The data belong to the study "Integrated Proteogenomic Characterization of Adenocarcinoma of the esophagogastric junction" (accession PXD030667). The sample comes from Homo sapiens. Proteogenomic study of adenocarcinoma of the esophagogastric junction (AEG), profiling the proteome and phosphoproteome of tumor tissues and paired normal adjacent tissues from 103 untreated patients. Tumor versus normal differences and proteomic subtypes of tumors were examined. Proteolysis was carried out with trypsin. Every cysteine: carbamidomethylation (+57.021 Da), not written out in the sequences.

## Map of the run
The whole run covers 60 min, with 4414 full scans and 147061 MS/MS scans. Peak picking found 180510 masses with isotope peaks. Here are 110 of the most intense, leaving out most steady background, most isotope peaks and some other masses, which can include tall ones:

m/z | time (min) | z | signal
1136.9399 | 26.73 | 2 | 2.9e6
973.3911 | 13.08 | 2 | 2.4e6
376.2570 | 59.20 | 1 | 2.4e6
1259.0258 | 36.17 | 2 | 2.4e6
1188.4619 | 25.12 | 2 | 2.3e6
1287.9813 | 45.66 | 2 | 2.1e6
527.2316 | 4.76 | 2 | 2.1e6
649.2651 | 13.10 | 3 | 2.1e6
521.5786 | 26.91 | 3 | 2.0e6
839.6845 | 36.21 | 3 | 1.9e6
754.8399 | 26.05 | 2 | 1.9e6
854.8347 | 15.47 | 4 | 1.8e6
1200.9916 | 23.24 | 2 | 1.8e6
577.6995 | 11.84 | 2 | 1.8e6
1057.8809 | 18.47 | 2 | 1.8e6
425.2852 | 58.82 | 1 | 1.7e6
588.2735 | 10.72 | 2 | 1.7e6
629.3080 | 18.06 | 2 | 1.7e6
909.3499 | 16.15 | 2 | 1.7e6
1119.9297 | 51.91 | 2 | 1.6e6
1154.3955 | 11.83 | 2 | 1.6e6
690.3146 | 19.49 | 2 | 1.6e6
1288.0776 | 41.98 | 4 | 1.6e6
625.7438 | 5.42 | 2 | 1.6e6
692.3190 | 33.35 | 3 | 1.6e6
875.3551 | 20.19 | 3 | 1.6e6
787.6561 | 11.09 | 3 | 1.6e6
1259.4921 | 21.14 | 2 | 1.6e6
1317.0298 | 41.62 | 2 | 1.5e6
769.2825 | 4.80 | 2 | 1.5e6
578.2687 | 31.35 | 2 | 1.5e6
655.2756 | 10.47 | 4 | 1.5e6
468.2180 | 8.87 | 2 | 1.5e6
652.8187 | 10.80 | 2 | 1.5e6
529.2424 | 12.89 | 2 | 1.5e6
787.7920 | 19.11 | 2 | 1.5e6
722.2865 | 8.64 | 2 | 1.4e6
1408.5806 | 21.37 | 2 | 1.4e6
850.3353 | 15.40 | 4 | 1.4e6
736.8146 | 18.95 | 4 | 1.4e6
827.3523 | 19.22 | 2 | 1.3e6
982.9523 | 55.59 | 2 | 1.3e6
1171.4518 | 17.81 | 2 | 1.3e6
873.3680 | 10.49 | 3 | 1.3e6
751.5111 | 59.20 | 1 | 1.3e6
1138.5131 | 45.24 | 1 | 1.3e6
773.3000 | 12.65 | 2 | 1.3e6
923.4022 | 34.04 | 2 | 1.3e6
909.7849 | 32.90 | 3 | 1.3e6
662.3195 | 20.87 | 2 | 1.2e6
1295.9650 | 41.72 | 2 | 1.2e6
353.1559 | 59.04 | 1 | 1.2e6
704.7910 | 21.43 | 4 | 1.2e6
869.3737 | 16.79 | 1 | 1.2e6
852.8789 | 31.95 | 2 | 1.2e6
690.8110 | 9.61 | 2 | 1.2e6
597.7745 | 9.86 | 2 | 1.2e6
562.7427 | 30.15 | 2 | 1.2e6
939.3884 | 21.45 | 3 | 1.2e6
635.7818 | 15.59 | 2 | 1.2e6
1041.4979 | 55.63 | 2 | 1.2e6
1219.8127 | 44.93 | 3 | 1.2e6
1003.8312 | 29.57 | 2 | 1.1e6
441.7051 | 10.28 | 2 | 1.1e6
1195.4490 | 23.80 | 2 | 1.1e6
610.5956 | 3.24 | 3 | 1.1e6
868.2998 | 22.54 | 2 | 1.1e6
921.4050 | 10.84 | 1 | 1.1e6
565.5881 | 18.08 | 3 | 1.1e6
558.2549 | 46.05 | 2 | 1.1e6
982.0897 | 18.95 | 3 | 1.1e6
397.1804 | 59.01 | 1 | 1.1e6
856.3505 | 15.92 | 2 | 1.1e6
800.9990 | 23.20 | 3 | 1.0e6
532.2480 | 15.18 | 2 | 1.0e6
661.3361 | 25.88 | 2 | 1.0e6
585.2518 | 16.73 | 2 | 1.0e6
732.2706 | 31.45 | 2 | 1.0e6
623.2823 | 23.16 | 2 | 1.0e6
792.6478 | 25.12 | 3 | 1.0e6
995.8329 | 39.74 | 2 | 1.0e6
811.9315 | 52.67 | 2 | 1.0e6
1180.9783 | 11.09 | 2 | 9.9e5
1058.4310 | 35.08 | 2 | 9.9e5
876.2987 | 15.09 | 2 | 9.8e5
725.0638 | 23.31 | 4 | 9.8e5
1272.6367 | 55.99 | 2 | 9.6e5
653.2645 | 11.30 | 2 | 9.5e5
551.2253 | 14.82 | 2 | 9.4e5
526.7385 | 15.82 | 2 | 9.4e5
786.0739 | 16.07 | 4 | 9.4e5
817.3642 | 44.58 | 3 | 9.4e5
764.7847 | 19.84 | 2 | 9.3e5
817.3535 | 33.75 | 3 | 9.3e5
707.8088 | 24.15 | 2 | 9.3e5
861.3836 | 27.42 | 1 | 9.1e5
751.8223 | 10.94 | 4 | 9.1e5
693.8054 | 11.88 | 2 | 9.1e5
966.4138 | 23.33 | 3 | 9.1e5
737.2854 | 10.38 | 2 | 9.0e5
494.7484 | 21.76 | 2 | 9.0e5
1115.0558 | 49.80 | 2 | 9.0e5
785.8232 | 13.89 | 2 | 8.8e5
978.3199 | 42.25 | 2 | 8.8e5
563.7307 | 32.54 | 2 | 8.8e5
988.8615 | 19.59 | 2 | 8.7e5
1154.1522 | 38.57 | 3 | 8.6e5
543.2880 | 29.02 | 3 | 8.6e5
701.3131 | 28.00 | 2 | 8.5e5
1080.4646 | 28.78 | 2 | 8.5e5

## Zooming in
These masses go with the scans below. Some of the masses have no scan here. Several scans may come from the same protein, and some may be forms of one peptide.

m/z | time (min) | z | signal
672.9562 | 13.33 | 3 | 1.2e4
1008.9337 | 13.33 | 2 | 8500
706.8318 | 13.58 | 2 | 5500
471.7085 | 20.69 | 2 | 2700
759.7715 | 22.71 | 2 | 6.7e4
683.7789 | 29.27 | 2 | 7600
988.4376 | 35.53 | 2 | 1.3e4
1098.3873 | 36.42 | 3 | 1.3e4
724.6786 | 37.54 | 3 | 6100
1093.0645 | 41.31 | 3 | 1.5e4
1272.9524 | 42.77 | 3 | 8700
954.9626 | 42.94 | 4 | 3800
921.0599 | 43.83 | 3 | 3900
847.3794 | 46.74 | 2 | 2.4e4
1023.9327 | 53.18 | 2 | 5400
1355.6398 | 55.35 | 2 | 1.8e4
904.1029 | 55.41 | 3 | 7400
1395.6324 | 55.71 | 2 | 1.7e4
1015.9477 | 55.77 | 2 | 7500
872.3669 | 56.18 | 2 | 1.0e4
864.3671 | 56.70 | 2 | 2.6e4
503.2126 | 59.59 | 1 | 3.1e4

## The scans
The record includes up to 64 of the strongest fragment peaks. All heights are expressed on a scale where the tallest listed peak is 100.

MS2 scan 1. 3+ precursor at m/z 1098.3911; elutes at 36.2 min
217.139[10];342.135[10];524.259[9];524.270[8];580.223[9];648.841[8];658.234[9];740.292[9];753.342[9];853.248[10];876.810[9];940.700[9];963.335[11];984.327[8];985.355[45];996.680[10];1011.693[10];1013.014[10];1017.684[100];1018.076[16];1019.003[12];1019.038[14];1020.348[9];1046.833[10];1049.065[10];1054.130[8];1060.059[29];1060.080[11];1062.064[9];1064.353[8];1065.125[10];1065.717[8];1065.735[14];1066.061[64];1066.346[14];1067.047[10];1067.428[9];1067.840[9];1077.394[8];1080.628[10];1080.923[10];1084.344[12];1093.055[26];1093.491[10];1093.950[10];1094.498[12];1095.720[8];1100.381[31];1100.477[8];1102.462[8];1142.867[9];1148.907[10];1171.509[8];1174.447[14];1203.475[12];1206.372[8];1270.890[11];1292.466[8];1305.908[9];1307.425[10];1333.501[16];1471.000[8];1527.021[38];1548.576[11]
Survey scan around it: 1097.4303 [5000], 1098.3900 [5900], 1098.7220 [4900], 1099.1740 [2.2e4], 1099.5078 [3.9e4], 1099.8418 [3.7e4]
Top hit: EIPEDVDM[Oxidation]EEEKES[Phospho]EDS[Phospho]DEENDFTEK
Probability correct: 0.60
Also possible: anything else - 0.40
Fragment assignments: 524.270 [y4], 753.342 [y6], 1017.684 [y24+++], 1065.735 [p-H3PO4+++], 1084.344 [b17++], 1203.475 [b10], 1305.908 [y20++]

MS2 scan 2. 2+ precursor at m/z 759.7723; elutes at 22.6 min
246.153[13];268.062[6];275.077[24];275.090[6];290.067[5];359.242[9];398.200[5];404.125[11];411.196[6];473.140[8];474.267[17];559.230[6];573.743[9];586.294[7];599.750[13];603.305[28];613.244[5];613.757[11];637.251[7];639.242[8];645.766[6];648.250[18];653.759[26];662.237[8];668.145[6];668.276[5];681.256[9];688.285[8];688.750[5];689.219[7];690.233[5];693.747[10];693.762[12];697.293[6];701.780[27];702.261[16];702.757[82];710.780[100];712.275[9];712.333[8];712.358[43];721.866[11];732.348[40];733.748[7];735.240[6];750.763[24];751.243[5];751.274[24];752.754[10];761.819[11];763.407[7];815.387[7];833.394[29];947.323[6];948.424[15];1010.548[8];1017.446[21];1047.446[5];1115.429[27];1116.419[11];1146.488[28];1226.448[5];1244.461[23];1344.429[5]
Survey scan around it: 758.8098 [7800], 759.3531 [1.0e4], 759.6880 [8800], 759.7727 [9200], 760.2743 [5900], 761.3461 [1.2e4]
Top hit: NCES[Phospho]DTEEDIAR
Probability correct: 0.99
Also possible: none
Fragment assignments: 246.153 [y2], 275.077 [b2], 359.242 [y3], 404.125 [b3], 473.140 [b4-H3PO4], 474.267 [y4], 573.743 [y10-H3PO4++], 586.294 [y5-NH3], 603.305 [y5], 653.759 [y11-H3PO4++], 668.145 [b5-H2O], 689.219 [b6-H3PO4], 693.747 [y11-H2O++], 702.757 [y11++], 710.780 [p-H3PO4++], 732.348 [y6], 750.763 [p-H2O++], 751.274 [p-NH3++], 815.387 [y7-H2O], 833.394 [y7], 947.323 [b8-H3PO4], 948.424 [y8], 1017.446 [y9-H3PO4], 1115.429 [y9], 1146.488 [y10-H3PO4], 1226.448 [y10-H2O], 1244.461 [y10], 1344.429 [b11]

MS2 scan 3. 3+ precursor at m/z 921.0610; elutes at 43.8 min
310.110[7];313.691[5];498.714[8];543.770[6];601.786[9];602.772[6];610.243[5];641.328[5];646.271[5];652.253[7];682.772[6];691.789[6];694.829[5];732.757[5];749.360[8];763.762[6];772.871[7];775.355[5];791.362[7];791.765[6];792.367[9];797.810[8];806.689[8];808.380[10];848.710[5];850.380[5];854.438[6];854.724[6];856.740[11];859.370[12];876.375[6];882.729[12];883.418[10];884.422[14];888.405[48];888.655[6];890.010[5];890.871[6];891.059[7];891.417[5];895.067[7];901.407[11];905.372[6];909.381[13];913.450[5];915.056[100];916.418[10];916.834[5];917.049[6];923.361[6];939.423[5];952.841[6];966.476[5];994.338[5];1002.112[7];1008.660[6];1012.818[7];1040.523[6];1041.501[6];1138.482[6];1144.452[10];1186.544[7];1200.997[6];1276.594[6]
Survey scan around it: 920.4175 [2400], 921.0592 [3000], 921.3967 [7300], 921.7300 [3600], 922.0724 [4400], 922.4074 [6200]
Top hit: EGS[Phospho]GRFS[Phospho]LPGATCLQGEGQGHLSQK
Probability correct: 0.60
Also possible: anything else - 0.40
Fragment assignments: 610.243 [b11++], 641.328 [y12++], 652.253 [b12-NH3++], 691.789 [b13-H3PO4++], 854.438 [y8], 884.422 [y17++], 888.405 [p-H3PO4+++], 905.372 [b17-H3PO4++], 915.056 [p-H2O+++], 966.476 [y9-NH3], 994.338 [b8], 1040.523 [y10]

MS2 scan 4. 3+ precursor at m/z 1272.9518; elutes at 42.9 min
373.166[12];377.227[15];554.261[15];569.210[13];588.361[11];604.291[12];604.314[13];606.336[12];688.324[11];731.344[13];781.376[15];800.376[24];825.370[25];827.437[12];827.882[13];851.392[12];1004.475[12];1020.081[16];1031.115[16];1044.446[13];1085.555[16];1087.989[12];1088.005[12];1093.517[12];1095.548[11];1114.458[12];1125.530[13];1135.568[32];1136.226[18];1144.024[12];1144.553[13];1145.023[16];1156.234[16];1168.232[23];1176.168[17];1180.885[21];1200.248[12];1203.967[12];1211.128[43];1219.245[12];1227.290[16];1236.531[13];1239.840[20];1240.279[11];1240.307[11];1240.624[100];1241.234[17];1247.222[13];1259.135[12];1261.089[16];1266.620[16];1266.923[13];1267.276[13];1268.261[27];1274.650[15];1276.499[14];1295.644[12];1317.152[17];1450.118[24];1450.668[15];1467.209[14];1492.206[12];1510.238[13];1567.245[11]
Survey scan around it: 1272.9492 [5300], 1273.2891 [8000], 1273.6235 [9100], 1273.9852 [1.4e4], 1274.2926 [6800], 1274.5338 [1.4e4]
Top hit: SLDGAAAVDSADRS[Phospho]PRPTSAPAITQGQVAEGGVLDASAK
Probability correct: 0.40
Also possible: SLDGAAAVDS[Phospho]ADRSPRPTSAPAITQGQVAEGGVLDASAK - 0.05; anything else - 0.55
These differ only in where the modification sits.
Fragment assignments under the best match: 373.166 [b4], 604.314 [y6], 800.376 [b9], 825.370 [b16++], 1144.024 [b23++], 1211.128 [y25++], 1240.279 [p-H3PO4+++], 1266.923 [p-H2O+++], 1267.276 [p-NH3+++], 1492.206 [b30-NH3++]

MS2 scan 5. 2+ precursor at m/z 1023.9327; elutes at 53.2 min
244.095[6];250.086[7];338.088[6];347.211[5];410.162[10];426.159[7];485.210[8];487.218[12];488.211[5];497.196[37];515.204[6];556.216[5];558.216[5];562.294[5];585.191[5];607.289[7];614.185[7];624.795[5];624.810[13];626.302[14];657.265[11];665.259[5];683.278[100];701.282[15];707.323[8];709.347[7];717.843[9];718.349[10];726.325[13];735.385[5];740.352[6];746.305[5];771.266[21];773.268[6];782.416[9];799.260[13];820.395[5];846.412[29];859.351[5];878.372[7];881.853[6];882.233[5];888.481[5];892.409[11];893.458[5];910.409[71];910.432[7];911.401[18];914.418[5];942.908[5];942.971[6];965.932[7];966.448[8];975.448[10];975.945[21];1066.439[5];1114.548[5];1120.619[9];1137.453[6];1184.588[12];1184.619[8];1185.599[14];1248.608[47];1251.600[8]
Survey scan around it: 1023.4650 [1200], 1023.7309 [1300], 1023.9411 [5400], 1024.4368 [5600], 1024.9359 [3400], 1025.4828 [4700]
Top hit: S[Phospho]TSEGAWPQLPSGLSM[Oxidation]M[Oxidation]R
Probability correct: 0.65
Also possible: STS[Phospho]EGAWPQLPSGLSM[Oxidation]M[Oxidation]R - 0.20; ST[Phospho]SEGAWPQLPSGLSM[Oxidation]M[Oxidation]R - 0.10
These differ only in where the modification sits.
Fragment assignments under the best match: 515.204 [b6-H3PO4], 556.216 [y4], 624.810 [y11++], 701.282 [b7-H3PO4], 709.347 [y12-NH3++], 717.843 [y12++], 718.349 [y12++ 13C], 726.325 [y6], 771.266 [a7], 799.260 [b7], 846.412 [y15++], 892.409 [y8-H2O], 910.409 [y8], 1137.453 [b10], 1248.608 [y11]

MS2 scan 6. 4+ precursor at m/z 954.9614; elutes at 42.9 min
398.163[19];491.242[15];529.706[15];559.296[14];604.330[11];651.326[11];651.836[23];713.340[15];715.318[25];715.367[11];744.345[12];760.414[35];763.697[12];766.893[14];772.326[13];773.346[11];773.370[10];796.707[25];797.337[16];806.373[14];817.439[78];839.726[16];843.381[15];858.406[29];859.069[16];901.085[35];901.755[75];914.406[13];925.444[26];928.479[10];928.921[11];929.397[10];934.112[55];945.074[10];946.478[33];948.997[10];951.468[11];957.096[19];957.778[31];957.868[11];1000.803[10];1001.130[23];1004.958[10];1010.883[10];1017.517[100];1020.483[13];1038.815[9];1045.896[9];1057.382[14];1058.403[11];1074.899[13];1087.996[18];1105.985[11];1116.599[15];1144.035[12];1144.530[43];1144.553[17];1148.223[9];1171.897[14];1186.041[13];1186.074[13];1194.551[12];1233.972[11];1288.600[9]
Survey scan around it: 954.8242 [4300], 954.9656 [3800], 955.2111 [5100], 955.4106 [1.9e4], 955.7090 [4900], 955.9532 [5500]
Top hit: S[Phospho]LDGAAAVDSADRSPRPTSAPAITQGQVAEGGVLDASAK
Probability correct: 0.35
Also possible: SLDGAAAVDSADRS[Phospho]PRPTSAPAITQGQVAEGGVLDASAK - 0.25; SLDGAAAVDSADRSPRPTS[Phospho]APAITQGQVAEGGVLDASAK - 0.15; SLDGAAAVDS[Phospho]ADRSPRPTSAPAITQGQVAEGGVLDASAK - 0.10; anything else - 0.15
These differ only in where the modification sits.
Fragment assignments under the best match: 491.242 [y5], 604.330 [y6], 651.326 [y14++], 715.367 [y15++], 760.414 [y8], 796.707 [b24+++], 817.439 [y9], 858.406 [b26+++], 901.085 [b27+++], 928.479 [y10-H2O], 934.112 [b28+++], 946.478 [y10], 957.778 [b29+++], 1000.803 [b30+++], 1001.130 [b30+++ 13C], 1017.517 [y11], 1038.815 [b32+++], 1116.599 [y12], 1144.035 [b23++], 1186.041 [b24-NH3++], 1194.551 [b24++]

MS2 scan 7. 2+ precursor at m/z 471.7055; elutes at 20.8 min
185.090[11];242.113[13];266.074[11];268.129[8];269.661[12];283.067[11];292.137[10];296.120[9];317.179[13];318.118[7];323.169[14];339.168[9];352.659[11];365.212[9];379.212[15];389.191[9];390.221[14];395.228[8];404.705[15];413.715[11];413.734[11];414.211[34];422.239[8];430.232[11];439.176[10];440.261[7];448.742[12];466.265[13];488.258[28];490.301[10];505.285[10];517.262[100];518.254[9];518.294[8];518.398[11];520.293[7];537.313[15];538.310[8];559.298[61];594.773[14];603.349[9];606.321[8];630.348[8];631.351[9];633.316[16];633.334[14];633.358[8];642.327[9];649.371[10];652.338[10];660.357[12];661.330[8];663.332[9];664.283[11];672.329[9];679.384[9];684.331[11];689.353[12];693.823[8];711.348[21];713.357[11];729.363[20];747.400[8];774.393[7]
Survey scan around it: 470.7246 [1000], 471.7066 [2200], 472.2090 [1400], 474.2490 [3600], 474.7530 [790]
Top hit: HGPPVATS[Phospho]P
Probability correct: 0.98
Also possible: none
Fragment assignments: 185.090 [y2-H3PO4], 283.067 [y2], 292.137 [b3], 389.191 [b4], 488.258 [b5], 559.298 [b6], 642.327 [b7-H2O], 660.357 [b7], 729.363 [b8-H3PO4]

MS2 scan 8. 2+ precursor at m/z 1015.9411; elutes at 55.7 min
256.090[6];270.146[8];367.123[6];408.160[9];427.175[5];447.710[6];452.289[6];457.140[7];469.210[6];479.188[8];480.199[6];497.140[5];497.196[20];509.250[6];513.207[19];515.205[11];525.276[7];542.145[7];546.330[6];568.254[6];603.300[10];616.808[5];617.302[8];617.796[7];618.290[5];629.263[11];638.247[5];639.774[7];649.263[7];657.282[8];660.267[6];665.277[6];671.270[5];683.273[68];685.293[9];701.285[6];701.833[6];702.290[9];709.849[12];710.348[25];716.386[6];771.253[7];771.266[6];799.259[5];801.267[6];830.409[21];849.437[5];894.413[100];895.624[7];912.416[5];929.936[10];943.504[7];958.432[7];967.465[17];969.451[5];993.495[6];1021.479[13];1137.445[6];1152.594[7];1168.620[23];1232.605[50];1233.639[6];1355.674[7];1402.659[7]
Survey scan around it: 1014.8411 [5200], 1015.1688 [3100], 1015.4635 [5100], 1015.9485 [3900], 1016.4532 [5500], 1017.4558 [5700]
Top hit: S[Phospho]TSEGAWPQLPSGLSM[Oxidation]MR
Probability correct: 0.25
Also possible: S[Phospho]TSEGAWPQLPSGLSMM[Oxidation]R - 0.20; STS[Phospho]EGAWPQLPSGLSM[Oxidation]MR - 0.05; anything else - 0.50
These differ only in where the modification sits.
Fragment assignments under the best match: 515.205 [b6-H3PO4], 525.276 [int. WPQL], 542.145 [b5], 616.808 [y11++], 701.285 [b7-H3PO4], 709.849 [y12++], 771.266 [a7], 799.259 [b7], 830.409 [y8-CH4SO], 894.413 [y8], 943.504 [y9-CH4SO], 1137.445 [b10], 1232.605 [y11]

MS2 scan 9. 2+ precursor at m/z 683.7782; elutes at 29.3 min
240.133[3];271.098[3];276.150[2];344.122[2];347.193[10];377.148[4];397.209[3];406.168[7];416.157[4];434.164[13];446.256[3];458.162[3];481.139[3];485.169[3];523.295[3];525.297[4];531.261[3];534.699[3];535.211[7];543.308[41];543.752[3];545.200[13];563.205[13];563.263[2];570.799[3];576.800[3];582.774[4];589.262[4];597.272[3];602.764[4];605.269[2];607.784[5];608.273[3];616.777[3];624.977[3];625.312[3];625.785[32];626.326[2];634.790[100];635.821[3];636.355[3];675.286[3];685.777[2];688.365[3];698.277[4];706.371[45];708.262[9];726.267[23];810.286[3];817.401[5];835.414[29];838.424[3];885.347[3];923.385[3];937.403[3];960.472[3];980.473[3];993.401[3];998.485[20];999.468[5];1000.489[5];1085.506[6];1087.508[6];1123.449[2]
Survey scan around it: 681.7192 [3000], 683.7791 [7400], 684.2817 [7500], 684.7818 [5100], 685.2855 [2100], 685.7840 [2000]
Top hit: GS[Phospho]GSYEYPVAEK
Probability correct: 0.95
Also possible: none
Fragment assignments: 271.098 [b4-H3PO4], 276.150 [y2], 347.193 [y3], 434.164 [b5-H3PO4], 446.256 [y4], 525.297 [y5-H2O], 543.308 [y5], 563.205 [b6-H3PO4], 563.263 [y10-NH3++], 634.790 [p-H3PO4++], 688.365 [y6-H2O], 706.371 [y6], 726.267 [b7-H3PO4], 817.401 [y7-H2O], 835.414 [y7], 980.473 [y8-H2O], 998.485 [y8], 1085.506 [y9]

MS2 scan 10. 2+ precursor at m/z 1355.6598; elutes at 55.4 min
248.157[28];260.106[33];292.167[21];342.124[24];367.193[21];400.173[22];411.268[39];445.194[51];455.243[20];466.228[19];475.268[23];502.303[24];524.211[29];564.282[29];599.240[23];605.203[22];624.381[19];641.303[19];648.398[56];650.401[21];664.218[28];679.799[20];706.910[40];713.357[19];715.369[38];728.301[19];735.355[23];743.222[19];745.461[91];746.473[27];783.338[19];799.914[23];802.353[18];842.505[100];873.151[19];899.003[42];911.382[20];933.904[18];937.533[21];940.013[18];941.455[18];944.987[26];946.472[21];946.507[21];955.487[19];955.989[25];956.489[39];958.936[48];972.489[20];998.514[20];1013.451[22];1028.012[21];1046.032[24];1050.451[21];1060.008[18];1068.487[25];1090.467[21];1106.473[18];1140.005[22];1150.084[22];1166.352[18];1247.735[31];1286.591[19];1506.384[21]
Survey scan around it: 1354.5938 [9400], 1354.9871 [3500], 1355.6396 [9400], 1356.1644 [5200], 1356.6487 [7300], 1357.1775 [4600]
Top hit: ESEVCPVPTNSPS[Phospho]PPPLPPPPPLPK
Probability correct: 0.75
Also possible: ESEVCPVPTNS[Phospho]PSPPPLPPPPPLPK - 0.15
These differ only in where the modification sits.
Fragment assignments under the best match: 445.194 [b4], 648.398 [y6], 706.910 [y14-H3PO4++], 745.461 [y7], 783.338 [b7-H2O], 842.505 [y8], 946.507 [y18-H2O++], 955.487 [y18++], 955.989 [y18++ 13C], 956.489 [y18++ 13C2]

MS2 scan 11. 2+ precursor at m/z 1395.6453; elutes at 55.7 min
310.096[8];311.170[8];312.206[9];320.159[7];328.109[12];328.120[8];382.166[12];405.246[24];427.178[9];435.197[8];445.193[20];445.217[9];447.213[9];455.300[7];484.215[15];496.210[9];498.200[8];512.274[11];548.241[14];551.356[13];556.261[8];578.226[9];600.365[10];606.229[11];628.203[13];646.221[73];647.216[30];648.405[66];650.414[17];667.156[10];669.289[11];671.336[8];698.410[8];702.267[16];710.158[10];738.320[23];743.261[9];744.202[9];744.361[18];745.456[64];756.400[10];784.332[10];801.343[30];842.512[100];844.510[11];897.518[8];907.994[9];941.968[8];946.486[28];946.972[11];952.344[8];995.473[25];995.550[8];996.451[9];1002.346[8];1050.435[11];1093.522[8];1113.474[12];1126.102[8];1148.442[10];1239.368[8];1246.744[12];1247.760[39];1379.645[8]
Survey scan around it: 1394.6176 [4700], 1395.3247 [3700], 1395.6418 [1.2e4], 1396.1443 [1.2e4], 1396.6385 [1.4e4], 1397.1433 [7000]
Top hit: ESEVCPVPTNS[Phospho]PS[Phospho]PPPLPPPPPLPK
Probability correct: 0.80
Also possible: anything else - 0.20
Fragment assignments: 328.109 [b3-H2O], 405.246 [int. PPPL], 427.178 [b4-H2O], 445.193 [b4], 551.356 [y5], 648.405 [y6], 702.267 [b6], 745.456 [y7], 801.343 [b7], 842.512 [y8], 946.486 [y18-H3PO4++], 995.473 [y18++], 1093.522 [y20++], 1113.474 [b10], 1246.744 [y12]

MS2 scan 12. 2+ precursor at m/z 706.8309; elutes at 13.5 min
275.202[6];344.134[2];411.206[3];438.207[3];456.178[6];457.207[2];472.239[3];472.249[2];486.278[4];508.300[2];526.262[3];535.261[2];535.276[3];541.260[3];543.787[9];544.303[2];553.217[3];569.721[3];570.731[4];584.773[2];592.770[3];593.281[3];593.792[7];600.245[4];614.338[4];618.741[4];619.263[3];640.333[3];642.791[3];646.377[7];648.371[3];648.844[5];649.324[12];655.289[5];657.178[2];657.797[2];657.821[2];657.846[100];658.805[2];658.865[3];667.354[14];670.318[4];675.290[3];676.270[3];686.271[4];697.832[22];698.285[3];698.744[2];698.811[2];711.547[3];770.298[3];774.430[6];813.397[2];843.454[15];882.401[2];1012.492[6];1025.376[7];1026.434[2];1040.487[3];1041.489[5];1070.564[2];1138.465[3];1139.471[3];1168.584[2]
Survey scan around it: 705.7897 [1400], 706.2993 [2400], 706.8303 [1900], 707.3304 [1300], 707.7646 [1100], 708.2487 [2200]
Top hit: DLDKS[Phospho]QEEIKK
Probability correct: 0.99
Also possible: none
Fragment assignments: 472.239 [b4], 486.278 [y8-H3PO4++], 526.262 [y8-H2O++], 535.261 [y8++], 541.260 [b5-H3PO4], 543.787 [y9-H3PO4++], 592.770 [y9++], 646.377 [y5], 649.324 [y10++], 657.846 [p-H3PO4++], 697.832 [p-H2O++], 774.430 [y6], 843.454 [y7-H3PO4], 1025.376 [b8], 1040.487 [b9-H3PO4], 1138.465 [b9], 1139.471 [b9 13C], 1168.584 [b10-H3PO4]

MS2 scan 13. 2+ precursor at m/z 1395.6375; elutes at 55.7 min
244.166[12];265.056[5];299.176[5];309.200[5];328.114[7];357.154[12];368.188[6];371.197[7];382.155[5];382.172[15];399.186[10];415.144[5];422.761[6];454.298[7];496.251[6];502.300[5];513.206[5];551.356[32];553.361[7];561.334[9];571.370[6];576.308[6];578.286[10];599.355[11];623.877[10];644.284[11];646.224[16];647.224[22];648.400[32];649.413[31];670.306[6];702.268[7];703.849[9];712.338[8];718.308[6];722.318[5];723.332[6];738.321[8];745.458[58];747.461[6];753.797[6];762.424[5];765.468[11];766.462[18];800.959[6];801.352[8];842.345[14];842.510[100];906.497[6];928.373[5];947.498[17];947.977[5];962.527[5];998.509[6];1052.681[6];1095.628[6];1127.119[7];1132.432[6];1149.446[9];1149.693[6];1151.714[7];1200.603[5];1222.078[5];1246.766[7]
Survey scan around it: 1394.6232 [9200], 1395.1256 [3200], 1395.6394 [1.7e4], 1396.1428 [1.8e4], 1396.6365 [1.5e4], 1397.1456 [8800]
Top hit: ESEVCPVPTNS[Phospho]PS[Phospho]PPPLPPPPPLPK
Probability correct: 0.70
Also possible: ESEVCPVPT[Phospho]NSPS[Phospho]PPPLPPPPPLPK - 0.05; ESEVCPVPT[Phospho]NS[Phospho]PSPPPLPPPPPLPK - 0.05; anything else - 0.20
These differ only in where the modification sits.
Fragment assignments under the best match: 244.166 [y2], 328.114 [b3-H2O], 454.298 [y4], 502.300 [int. PPPLP], 551.356 [y5], 599.355 [int. PPPLPP], 623.877 [y12++], 648.400 [y6], 702.268 [b6], 745.458 [y7], 801.352 [b7], 842.510 [y8], 1149.693 [y11], 1246.766 [y12]

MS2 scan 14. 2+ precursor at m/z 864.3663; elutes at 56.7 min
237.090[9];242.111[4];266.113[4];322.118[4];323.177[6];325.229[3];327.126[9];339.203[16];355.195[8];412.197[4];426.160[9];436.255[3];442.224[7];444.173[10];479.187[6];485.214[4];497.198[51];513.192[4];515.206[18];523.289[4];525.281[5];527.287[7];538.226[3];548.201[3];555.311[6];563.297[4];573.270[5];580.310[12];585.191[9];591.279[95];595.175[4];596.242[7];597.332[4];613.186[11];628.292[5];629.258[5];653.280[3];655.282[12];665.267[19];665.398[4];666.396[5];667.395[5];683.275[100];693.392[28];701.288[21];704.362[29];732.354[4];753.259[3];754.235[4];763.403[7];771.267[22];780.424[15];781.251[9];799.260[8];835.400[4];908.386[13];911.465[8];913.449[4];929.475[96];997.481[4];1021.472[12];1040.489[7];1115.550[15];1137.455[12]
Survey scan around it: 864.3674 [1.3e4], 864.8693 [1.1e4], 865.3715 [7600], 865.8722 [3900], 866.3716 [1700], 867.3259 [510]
Top hit: STS[Phospho]EGAWPQLPSGLSM
Probability correct: 0.60
Also possible: ST[Phospho]SEGAWPQLPSGLSM - 0.15; S[Phospho]TSEGAWPQLPSGLSM - 0.10
These differ only in where the modification sits.
Fragment assignments under the best match: 237.090 [y2], 242.111 [int. PSG], 339.203 [int. PQL], 355.195 [int. LPSG], 412.197 [int. WPQ], 436.255 [int. PQLP], 444.173 [b5-H3PO4], 515.206 [b6-H3PO4], 523.289 [int. PQLPS], 525.281 [int. WPQL], 573.270 [y6-H2O], 580.310 [int. PQLPSG], 585.191 [a6], 591.279 [y6], 595.175 [b6-H2O], 613.186 [b6], 701.288 [b7-H3PO4], 704.362 [y7], 771.267 [a7], 781.251 [b7-H2O], 799.260 [b7], 911.465 [y9-H2O], 929.475 [y9], 1115.550 [y10], 1137.455 [b10]

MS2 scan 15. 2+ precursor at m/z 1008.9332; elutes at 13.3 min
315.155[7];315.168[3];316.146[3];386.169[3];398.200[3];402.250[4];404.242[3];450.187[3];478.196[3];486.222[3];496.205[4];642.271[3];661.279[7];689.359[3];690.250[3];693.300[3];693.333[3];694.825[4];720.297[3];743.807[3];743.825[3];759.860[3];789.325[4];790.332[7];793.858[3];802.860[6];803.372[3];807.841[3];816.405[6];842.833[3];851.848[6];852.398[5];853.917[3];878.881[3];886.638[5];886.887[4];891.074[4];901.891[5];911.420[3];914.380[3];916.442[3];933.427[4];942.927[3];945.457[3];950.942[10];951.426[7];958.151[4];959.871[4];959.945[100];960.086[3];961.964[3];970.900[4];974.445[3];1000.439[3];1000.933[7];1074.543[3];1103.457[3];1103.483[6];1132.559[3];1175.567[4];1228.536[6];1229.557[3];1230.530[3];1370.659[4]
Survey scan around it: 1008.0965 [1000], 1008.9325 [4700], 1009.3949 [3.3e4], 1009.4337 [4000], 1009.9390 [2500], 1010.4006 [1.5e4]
Top hit: SQVSEEEGKEVES[Phospho]DKEK
Probability correct: 0.99
Also possible: none
Fragment assignments: 315.168 [b3], 642.271 [b6-H2O], 694.825 [y12-H3PO4++], 743.825 [y12++], 789.325 [b7], 802.860 [y14-H3PO4++], 816.405 [y7-H3PO4], 851.848 [y14++], 852.398 [y15-H3PO4++], 886.887 [b16-H3PO4++], 914.380 [y7], 916.442 [y16-H3PO4++], 945.457 [y8-H3PO4], 959.945 [p-H3PO4++], 974.445 [b9], 1000.439 [p-NH3++], 1000.933 [p-NH3++ 13C], 1103.483 [b10], 1228.536 [y10]

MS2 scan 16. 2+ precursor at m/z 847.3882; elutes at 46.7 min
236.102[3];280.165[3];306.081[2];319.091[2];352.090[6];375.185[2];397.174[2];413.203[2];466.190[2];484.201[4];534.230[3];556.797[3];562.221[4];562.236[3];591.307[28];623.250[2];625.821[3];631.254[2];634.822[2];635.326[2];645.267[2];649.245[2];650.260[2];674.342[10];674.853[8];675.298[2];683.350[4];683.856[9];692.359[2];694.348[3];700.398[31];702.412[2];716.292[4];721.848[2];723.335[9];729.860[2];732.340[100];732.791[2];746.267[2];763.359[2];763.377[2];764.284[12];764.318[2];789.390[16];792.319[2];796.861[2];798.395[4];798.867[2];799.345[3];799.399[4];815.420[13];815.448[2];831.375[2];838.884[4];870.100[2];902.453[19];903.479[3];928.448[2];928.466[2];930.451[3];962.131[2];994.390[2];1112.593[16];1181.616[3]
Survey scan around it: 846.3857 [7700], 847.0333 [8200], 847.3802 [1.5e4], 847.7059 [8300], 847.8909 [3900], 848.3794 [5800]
Top hit: TEPSS[Phospho]PLSDPSDIIR
Probability correct: 0.95
Also possible: none
Fragment assignments: 352.090 [int. PSS[Phospho]], 397.174 [b4-H2O], 413.203 [int. PLSD], 484.201 [b5-H3PO4], 556.797 [y10++], 562.221 [int. PSS[Phospho]PL], 591.307 [y11-H3PO4++], 634.822 [y12-H3PO4++], 635.326 [y12-H3PO4++ 13C], 675.298 [y12-NH3++], 683.350 [y13-H3PO4++], 694.348 [b7-H3PO4], 700.398 [y6], 723.335 [y13-H2O++], 732.340 [y13++], 764.318 [a7], 792.319 [b7], 796.861 [y14++], 798.395 [p-H3PO4++], 815.420 [y7], 902.453 [y8], 1112.593 [y10], 1181.616 [y11-H3PO4]

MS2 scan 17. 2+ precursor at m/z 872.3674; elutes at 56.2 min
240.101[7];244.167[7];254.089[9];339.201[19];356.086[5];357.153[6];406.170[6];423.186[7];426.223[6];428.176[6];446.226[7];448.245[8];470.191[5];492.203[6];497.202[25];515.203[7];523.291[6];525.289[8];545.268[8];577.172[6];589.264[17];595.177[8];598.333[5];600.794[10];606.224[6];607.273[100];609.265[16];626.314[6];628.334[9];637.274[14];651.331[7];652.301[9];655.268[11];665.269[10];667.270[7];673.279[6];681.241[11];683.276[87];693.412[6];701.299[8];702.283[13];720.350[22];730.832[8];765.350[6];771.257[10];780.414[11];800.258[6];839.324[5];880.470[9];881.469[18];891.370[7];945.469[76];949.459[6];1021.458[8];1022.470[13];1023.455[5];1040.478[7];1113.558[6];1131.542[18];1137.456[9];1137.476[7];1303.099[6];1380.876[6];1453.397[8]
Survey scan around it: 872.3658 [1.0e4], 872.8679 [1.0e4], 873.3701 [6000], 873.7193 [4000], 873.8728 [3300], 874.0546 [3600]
Top hit: S[Phospho]TSEGAWPQLPSGLSM[Oxidation]
Probability correct: 0.35
Also possible: STS[Phospho]EGAWPQLPSGLSM[Oxidation] - 0.30; ST[Phospho]SEGAWPQLPSGLSM[Oxidation] - 0.10; anything else - 0.25
These differ only in where the modification sits.
Fragment assignments under the best match: 339.201 [int. PQL], 356.086 [b3], 423.186 [y4], 446.226 [y5-CH4SO], 492.203 [y5-H2O], 515.203 [b6-H3PO4], 589.264 [y6-H2O], 595.177 [b6-H2O], 607.273 [y6], 720.350 [y7], 881.469 [y9-CH4SO], 945.469 [y9], 1131.542 [y10], 1137.456 [b10]

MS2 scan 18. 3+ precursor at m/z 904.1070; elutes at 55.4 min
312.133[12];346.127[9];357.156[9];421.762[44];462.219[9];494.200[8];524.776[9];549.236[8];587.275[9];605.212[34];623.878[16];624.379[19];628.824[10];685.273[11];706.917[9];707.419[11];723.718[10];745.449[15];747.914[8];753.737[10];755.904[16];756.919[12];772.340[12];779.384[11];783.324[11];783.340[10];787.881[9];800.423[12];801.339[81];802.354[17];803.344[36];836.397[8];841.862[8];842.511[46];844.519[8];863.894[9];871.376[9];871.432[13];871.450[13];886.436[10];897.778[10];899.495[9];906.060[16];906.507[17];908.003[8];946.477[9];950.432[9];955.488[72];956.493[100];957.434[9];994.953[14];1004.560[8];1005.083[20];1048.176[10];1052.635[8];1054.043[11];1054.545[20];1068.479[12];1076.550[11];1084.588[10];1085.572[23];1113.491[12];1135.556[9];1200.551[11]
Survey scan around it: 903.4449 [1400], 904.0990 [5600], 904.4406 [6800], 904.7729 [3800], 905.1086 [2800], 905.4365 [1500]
Top hit: ESEVCPVPTNSPS[Phospho]PPPLPPPPPLPK
Probability correct: 0.90
Also possible: none
Fragment assignments: 346.127 [b3], 357.156 [int. VCP], 421.762 [y8++], 605.212 [b5], 623.878 [y12++], 624.379 [y12++ 13C], 706.917 [y14-H3PO4++], 707.419 [y14-H3PO4++ 13C], 745.449 [y7], 755.904 [y14++], 783.340 [b7-H2O], 801.339 [b7], 842.511 [y8], 871.450 [p-H3PO4+++], 906.507 [y18-H3PO4++], 946.477 [y18-H2O++], 955.488 [y18++], 1004.560 [y20-H3PO4++], 1052.635 [y10], 1084.588 [y21-H3PO4++], 1113.491 [b10]

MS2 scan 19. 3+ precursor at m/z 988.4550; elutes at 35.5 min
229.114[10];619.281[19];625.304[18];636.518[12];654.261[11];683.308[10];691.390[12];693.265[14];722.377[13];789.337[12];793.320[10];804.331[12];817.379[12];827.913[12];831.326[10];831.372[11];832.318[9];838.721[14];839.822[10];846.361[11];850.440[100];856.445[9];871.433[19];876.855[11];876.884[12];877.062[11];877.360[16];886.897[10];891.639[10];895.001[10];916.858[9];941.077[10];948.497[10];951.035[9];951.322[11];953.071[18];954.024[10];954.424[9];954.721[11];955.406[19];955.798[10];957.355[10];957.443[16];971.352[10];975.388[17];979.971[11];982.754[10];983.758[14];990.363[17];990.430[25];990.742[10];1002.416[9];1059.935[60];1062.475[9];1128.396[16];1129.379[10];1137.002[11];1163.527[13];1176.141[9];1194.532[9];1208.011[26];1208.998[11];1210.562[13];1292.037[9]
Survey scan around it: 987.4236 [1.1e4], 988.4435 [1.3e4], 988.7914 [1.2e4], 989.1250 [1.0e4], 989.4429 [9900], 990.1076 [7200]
Top hit: KEQTLQGAEEDEDLEGPPSYKPPT[Phospho]PK
Probability correct: 0.50
Also possible: KEQTLQGAEEDEDLEGPPSY[Phospho]KPPTPK - 0.10; anything else - 0.40
These differ only in where the modification sits.
Fragment assignments under the best match: 619.281 [y5], 856.445 [b8], 886.897 [b16++], 955.798 [p-H3PO4+++]

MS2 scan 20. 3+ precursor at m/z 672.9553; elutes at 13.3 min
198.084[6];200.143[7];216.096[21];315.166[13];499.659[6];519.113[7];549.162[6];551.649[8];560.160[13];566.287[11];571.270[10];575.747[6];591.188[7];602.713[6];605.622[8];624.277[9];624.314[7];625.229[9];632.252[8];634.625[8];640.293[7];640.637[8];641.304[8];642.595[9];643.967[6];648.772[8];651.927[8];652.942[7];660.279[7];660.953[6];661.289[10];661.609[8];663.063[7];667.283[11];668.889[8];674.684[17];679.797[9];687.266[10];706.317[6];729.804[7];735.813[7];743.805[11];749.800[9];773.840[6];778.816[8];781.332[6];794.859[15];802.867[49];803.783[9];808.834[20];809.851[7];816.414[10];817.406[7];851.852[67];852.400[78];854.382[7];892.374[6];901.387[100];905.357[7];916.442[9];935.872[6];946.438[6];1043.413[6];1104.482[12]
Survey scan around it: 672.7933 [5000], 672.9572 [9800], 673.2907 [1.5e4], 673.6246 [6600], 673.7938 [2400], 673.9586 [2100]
Top hit: SQVSEEEGKEVES[Phospho]DKEK
Probability correct: 0.99
Also possible: none
Fragment assignments: 198.084 [b2-H2O], 216.096 [b2], 315.166 [b3], 640.293 [p-H3PO4+++], 660.279 [b6], 667.283 [p-NH3+++], 743.805 [y12++], 749.800 [b13++], 802.867 [y14-H3PO4++], 816.414 [y7-H3PO4], 851.852 [y14++], 852.400 [y15-H3PO4++], 892.374 [y15-H2O++], 901.387 [y15++], 916.442 [y16-H3PO4++], 935.872 [b16++], 1043.413 [y8]

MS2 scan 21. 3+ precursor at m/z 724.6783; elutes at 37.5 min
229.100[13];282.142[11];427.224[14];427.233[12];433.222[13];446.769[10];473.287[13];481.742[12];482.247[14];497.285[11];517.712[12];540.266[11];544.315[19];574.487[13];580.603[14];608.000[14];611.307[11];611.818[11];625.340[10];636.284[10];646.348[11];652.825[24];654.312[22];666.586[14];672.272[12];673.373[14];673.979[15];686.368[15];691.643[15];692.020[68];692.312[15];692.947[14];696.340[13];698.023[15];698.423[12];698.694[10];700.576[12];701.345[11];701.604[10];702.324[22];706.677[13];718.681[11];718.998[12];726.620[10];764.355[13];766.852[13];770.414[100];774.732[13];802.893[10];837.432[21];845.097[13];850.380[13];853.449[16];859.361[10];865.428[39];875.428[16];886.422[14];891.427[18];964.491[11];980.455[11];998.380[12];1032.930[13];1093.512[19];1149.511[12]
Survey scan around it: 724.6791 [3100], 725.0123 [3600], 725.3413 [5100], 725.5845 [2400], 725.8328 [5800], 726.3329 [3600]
Top hit: GRPWEAPAPMKT[Phospho]PEAGLAGR
Probability correct: 0.90
Also possible: none
Fragment assignments: 229.100 [int. PM], 427.233 [y9-H3PO4++], 433.222 [b8++], 473.287 [y5], 481.742 [b9++], 482.247 [b9++ 13C], 540.266 [y10++], 544.315 [y6], 611.307 [b11++], 652.825 [b12-H3PO4++], 654.312 [y12++], 673.373 [y7], 692.020 [p-H3PO4+++], 701.345 [b13-H3PO4++], 718.681 [p-H2O+++], 718.998 [p-NH3+++], 770.414 [y8], 837.432 [a8], 850.380 [b15++], 853.449 [y9-H3PO4], 865.428 [b8], 1093.512 [b10]

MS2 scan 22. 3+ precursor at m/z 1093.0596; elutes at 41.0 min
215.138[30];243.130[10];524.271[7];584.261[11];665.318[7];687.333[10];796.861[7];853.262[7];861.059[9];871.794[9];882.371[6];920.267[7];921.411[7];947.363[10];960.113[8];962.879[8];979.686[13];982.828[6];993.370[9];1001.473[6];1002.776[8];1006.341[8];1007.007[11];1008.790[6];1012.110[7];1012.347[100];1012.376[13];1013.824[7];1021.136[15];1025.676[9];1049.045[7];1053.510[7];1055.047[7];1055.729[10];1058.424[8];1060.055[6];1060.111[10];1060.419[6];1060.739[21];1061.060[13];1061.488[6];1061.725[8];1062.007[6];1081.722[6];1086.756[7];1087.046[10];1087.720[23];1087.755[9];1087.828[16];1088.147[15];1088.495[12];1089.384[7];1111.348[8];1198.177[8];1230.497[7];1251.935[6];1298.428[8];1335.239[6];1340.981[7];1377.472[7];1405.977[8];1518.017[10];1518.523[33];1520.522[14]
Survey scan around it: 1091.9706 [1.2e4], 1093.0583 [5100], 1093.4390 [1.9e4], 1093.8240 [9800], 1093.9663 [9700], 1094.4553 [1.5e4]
Top hit: EIPEDVDMEEEKES[Phospho]EDS[Phospho]DEENDFTEK
Probability correct: 0.60
Also possible: anything else - 0.40
Fragment assignments: 215.138 [a2], 243.130 [b2], 524.271 [y4], 584.261 [b5], 665.318 [b6-H2O], 882.371 [y7], 1012.347 [y24+++], 1058.424 [b9], 1060.419 [p-H3PO4+++], 1087.046 [p-H2O+++], 1377.472 [b22++], 1518.017 [y24++], 1518.523 [y24++ 13C], 1520.522 [y12-NH3]

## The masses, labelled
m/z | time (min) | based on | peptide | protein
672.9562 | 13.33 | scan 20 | SQVSEEEGKEVES[Phospho]DKEK | EPB41
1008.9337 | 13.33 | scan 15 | SQVSEEEGKEVES[Phospho]DKEK | EPB41
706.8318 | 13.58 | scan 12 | DLDKS[Phospho]QEEIKK | EPB41
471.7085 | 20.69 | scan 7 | HGPPVATS[Phospho]P | RASIP1
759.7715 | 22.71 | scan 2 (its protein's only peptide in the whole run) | NCES[Phospho]DTEEDIAR | DAPK2 (rests on one peptide)
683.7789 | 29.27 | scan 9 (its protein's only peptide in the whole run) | GS[Phospho]GSYEYPVAEK | GJA5 (rests on one peptide)
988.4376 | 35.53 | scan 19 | KEQTLQGAEEDEDLEGPPSYKPPT[Phospho]PK (only a guess) | NECTIN2, if the peptide is right
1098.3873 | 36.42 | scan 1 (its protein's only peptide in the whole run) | EIPEDVDM[Oxidation]EEEKES[Phospho]EDS[Phospho]DEENDFTEK (uncertain) | WDR75, if the peptide is right (rests on one peptide)
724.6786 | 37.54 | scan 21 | GRPWEAPAPMKT[Phospho]PEAGLAGR | FBLIM1
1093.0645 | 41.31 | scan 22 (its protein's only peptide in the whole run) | EIPEDVDMEEEKES[Phospho]EDS[Phospho]DEENDFTEK (uncertain) | WDR75, if the peptide is right (rests on one peptide)
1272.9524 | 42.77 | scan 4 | SLDGAAAVDSADRS[Phospho]PRPTSAPAITQGQVAEGGVLDASAK (only a guess) | EPB41, if the peptide is right
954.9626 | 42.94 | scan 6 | S[Phospho]LDGAAAVDSADRSPRPTSAPAITQGQVAEGGVLDASAK (site uncertain) | EPB41
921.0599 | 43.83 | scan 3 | EGS[Phospho]GRFS[Phospho]LPGATCLQGEGQGHLSQK (uncertain) | GSDMD, if the peptide is right
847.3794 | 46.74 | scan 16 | TEPSS[Phospho]PLSDPSDIIR | ZBTB21
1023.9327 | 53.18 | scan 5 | S[Phospho]TSEGAWPQLPSGLSM[Oxidation]M[Oxidation]R (site uncertain) | GSDMD
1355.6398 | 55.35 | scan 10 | ESEVCPVPTNSPS[Phospho]PPPLPPPPPLPK (site uncertain) | ZBTB21
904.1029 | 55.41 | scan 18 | ESEVCPVPTNSPS[Phospho]PPPLPPPPPLPK | ZBTB21
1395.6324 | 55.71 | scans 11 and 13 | ESEVCPVPTNS[Phospho]PS[Phospho]PPPLPPPPPLPK (uncertain) | ZBTB21, if the peptide is right
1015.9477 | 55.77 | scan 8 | S[Phospho]TSEGAWPQLPSGLSM[Oxidation]MR (only a guess) | GSDMD, if the peptide is right
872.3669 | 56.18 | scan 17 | S[Phospho]TSEGAWPQLPSGLSM[Oxidation] (only a guess) | GSDMD, if the peptide is right
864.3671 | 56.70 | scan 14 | STS[Phospho]EGAWPQLPSGLSM (site uncertain) | GSDMD
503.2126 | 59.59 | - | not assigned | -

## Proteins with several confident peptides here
- Scans 5 and 14: 2 peptides of Gasdermin-D (GSDMD, P57764). These scans cover residues 250-267 of its 484 residues. Scans 3, 8 and 17 may belong here too.
- Scans 6, 12, 15 and 20: 3 peptides of Protein 4.1 (EPB41, P11171). These scans cover residues 92-108, 542-580 and 670-680 of its 864 residues. Scan 4 may belong here too.
- Scans 10, 13, 16 and 18: 2 peptides of Zinc finger and BTB domain-containing protein 21 (ZBTB21, Q9ULJ3). These scans cover residues 431-445 and 971-995 of its 1066 residues. Scan 11 may belong here too.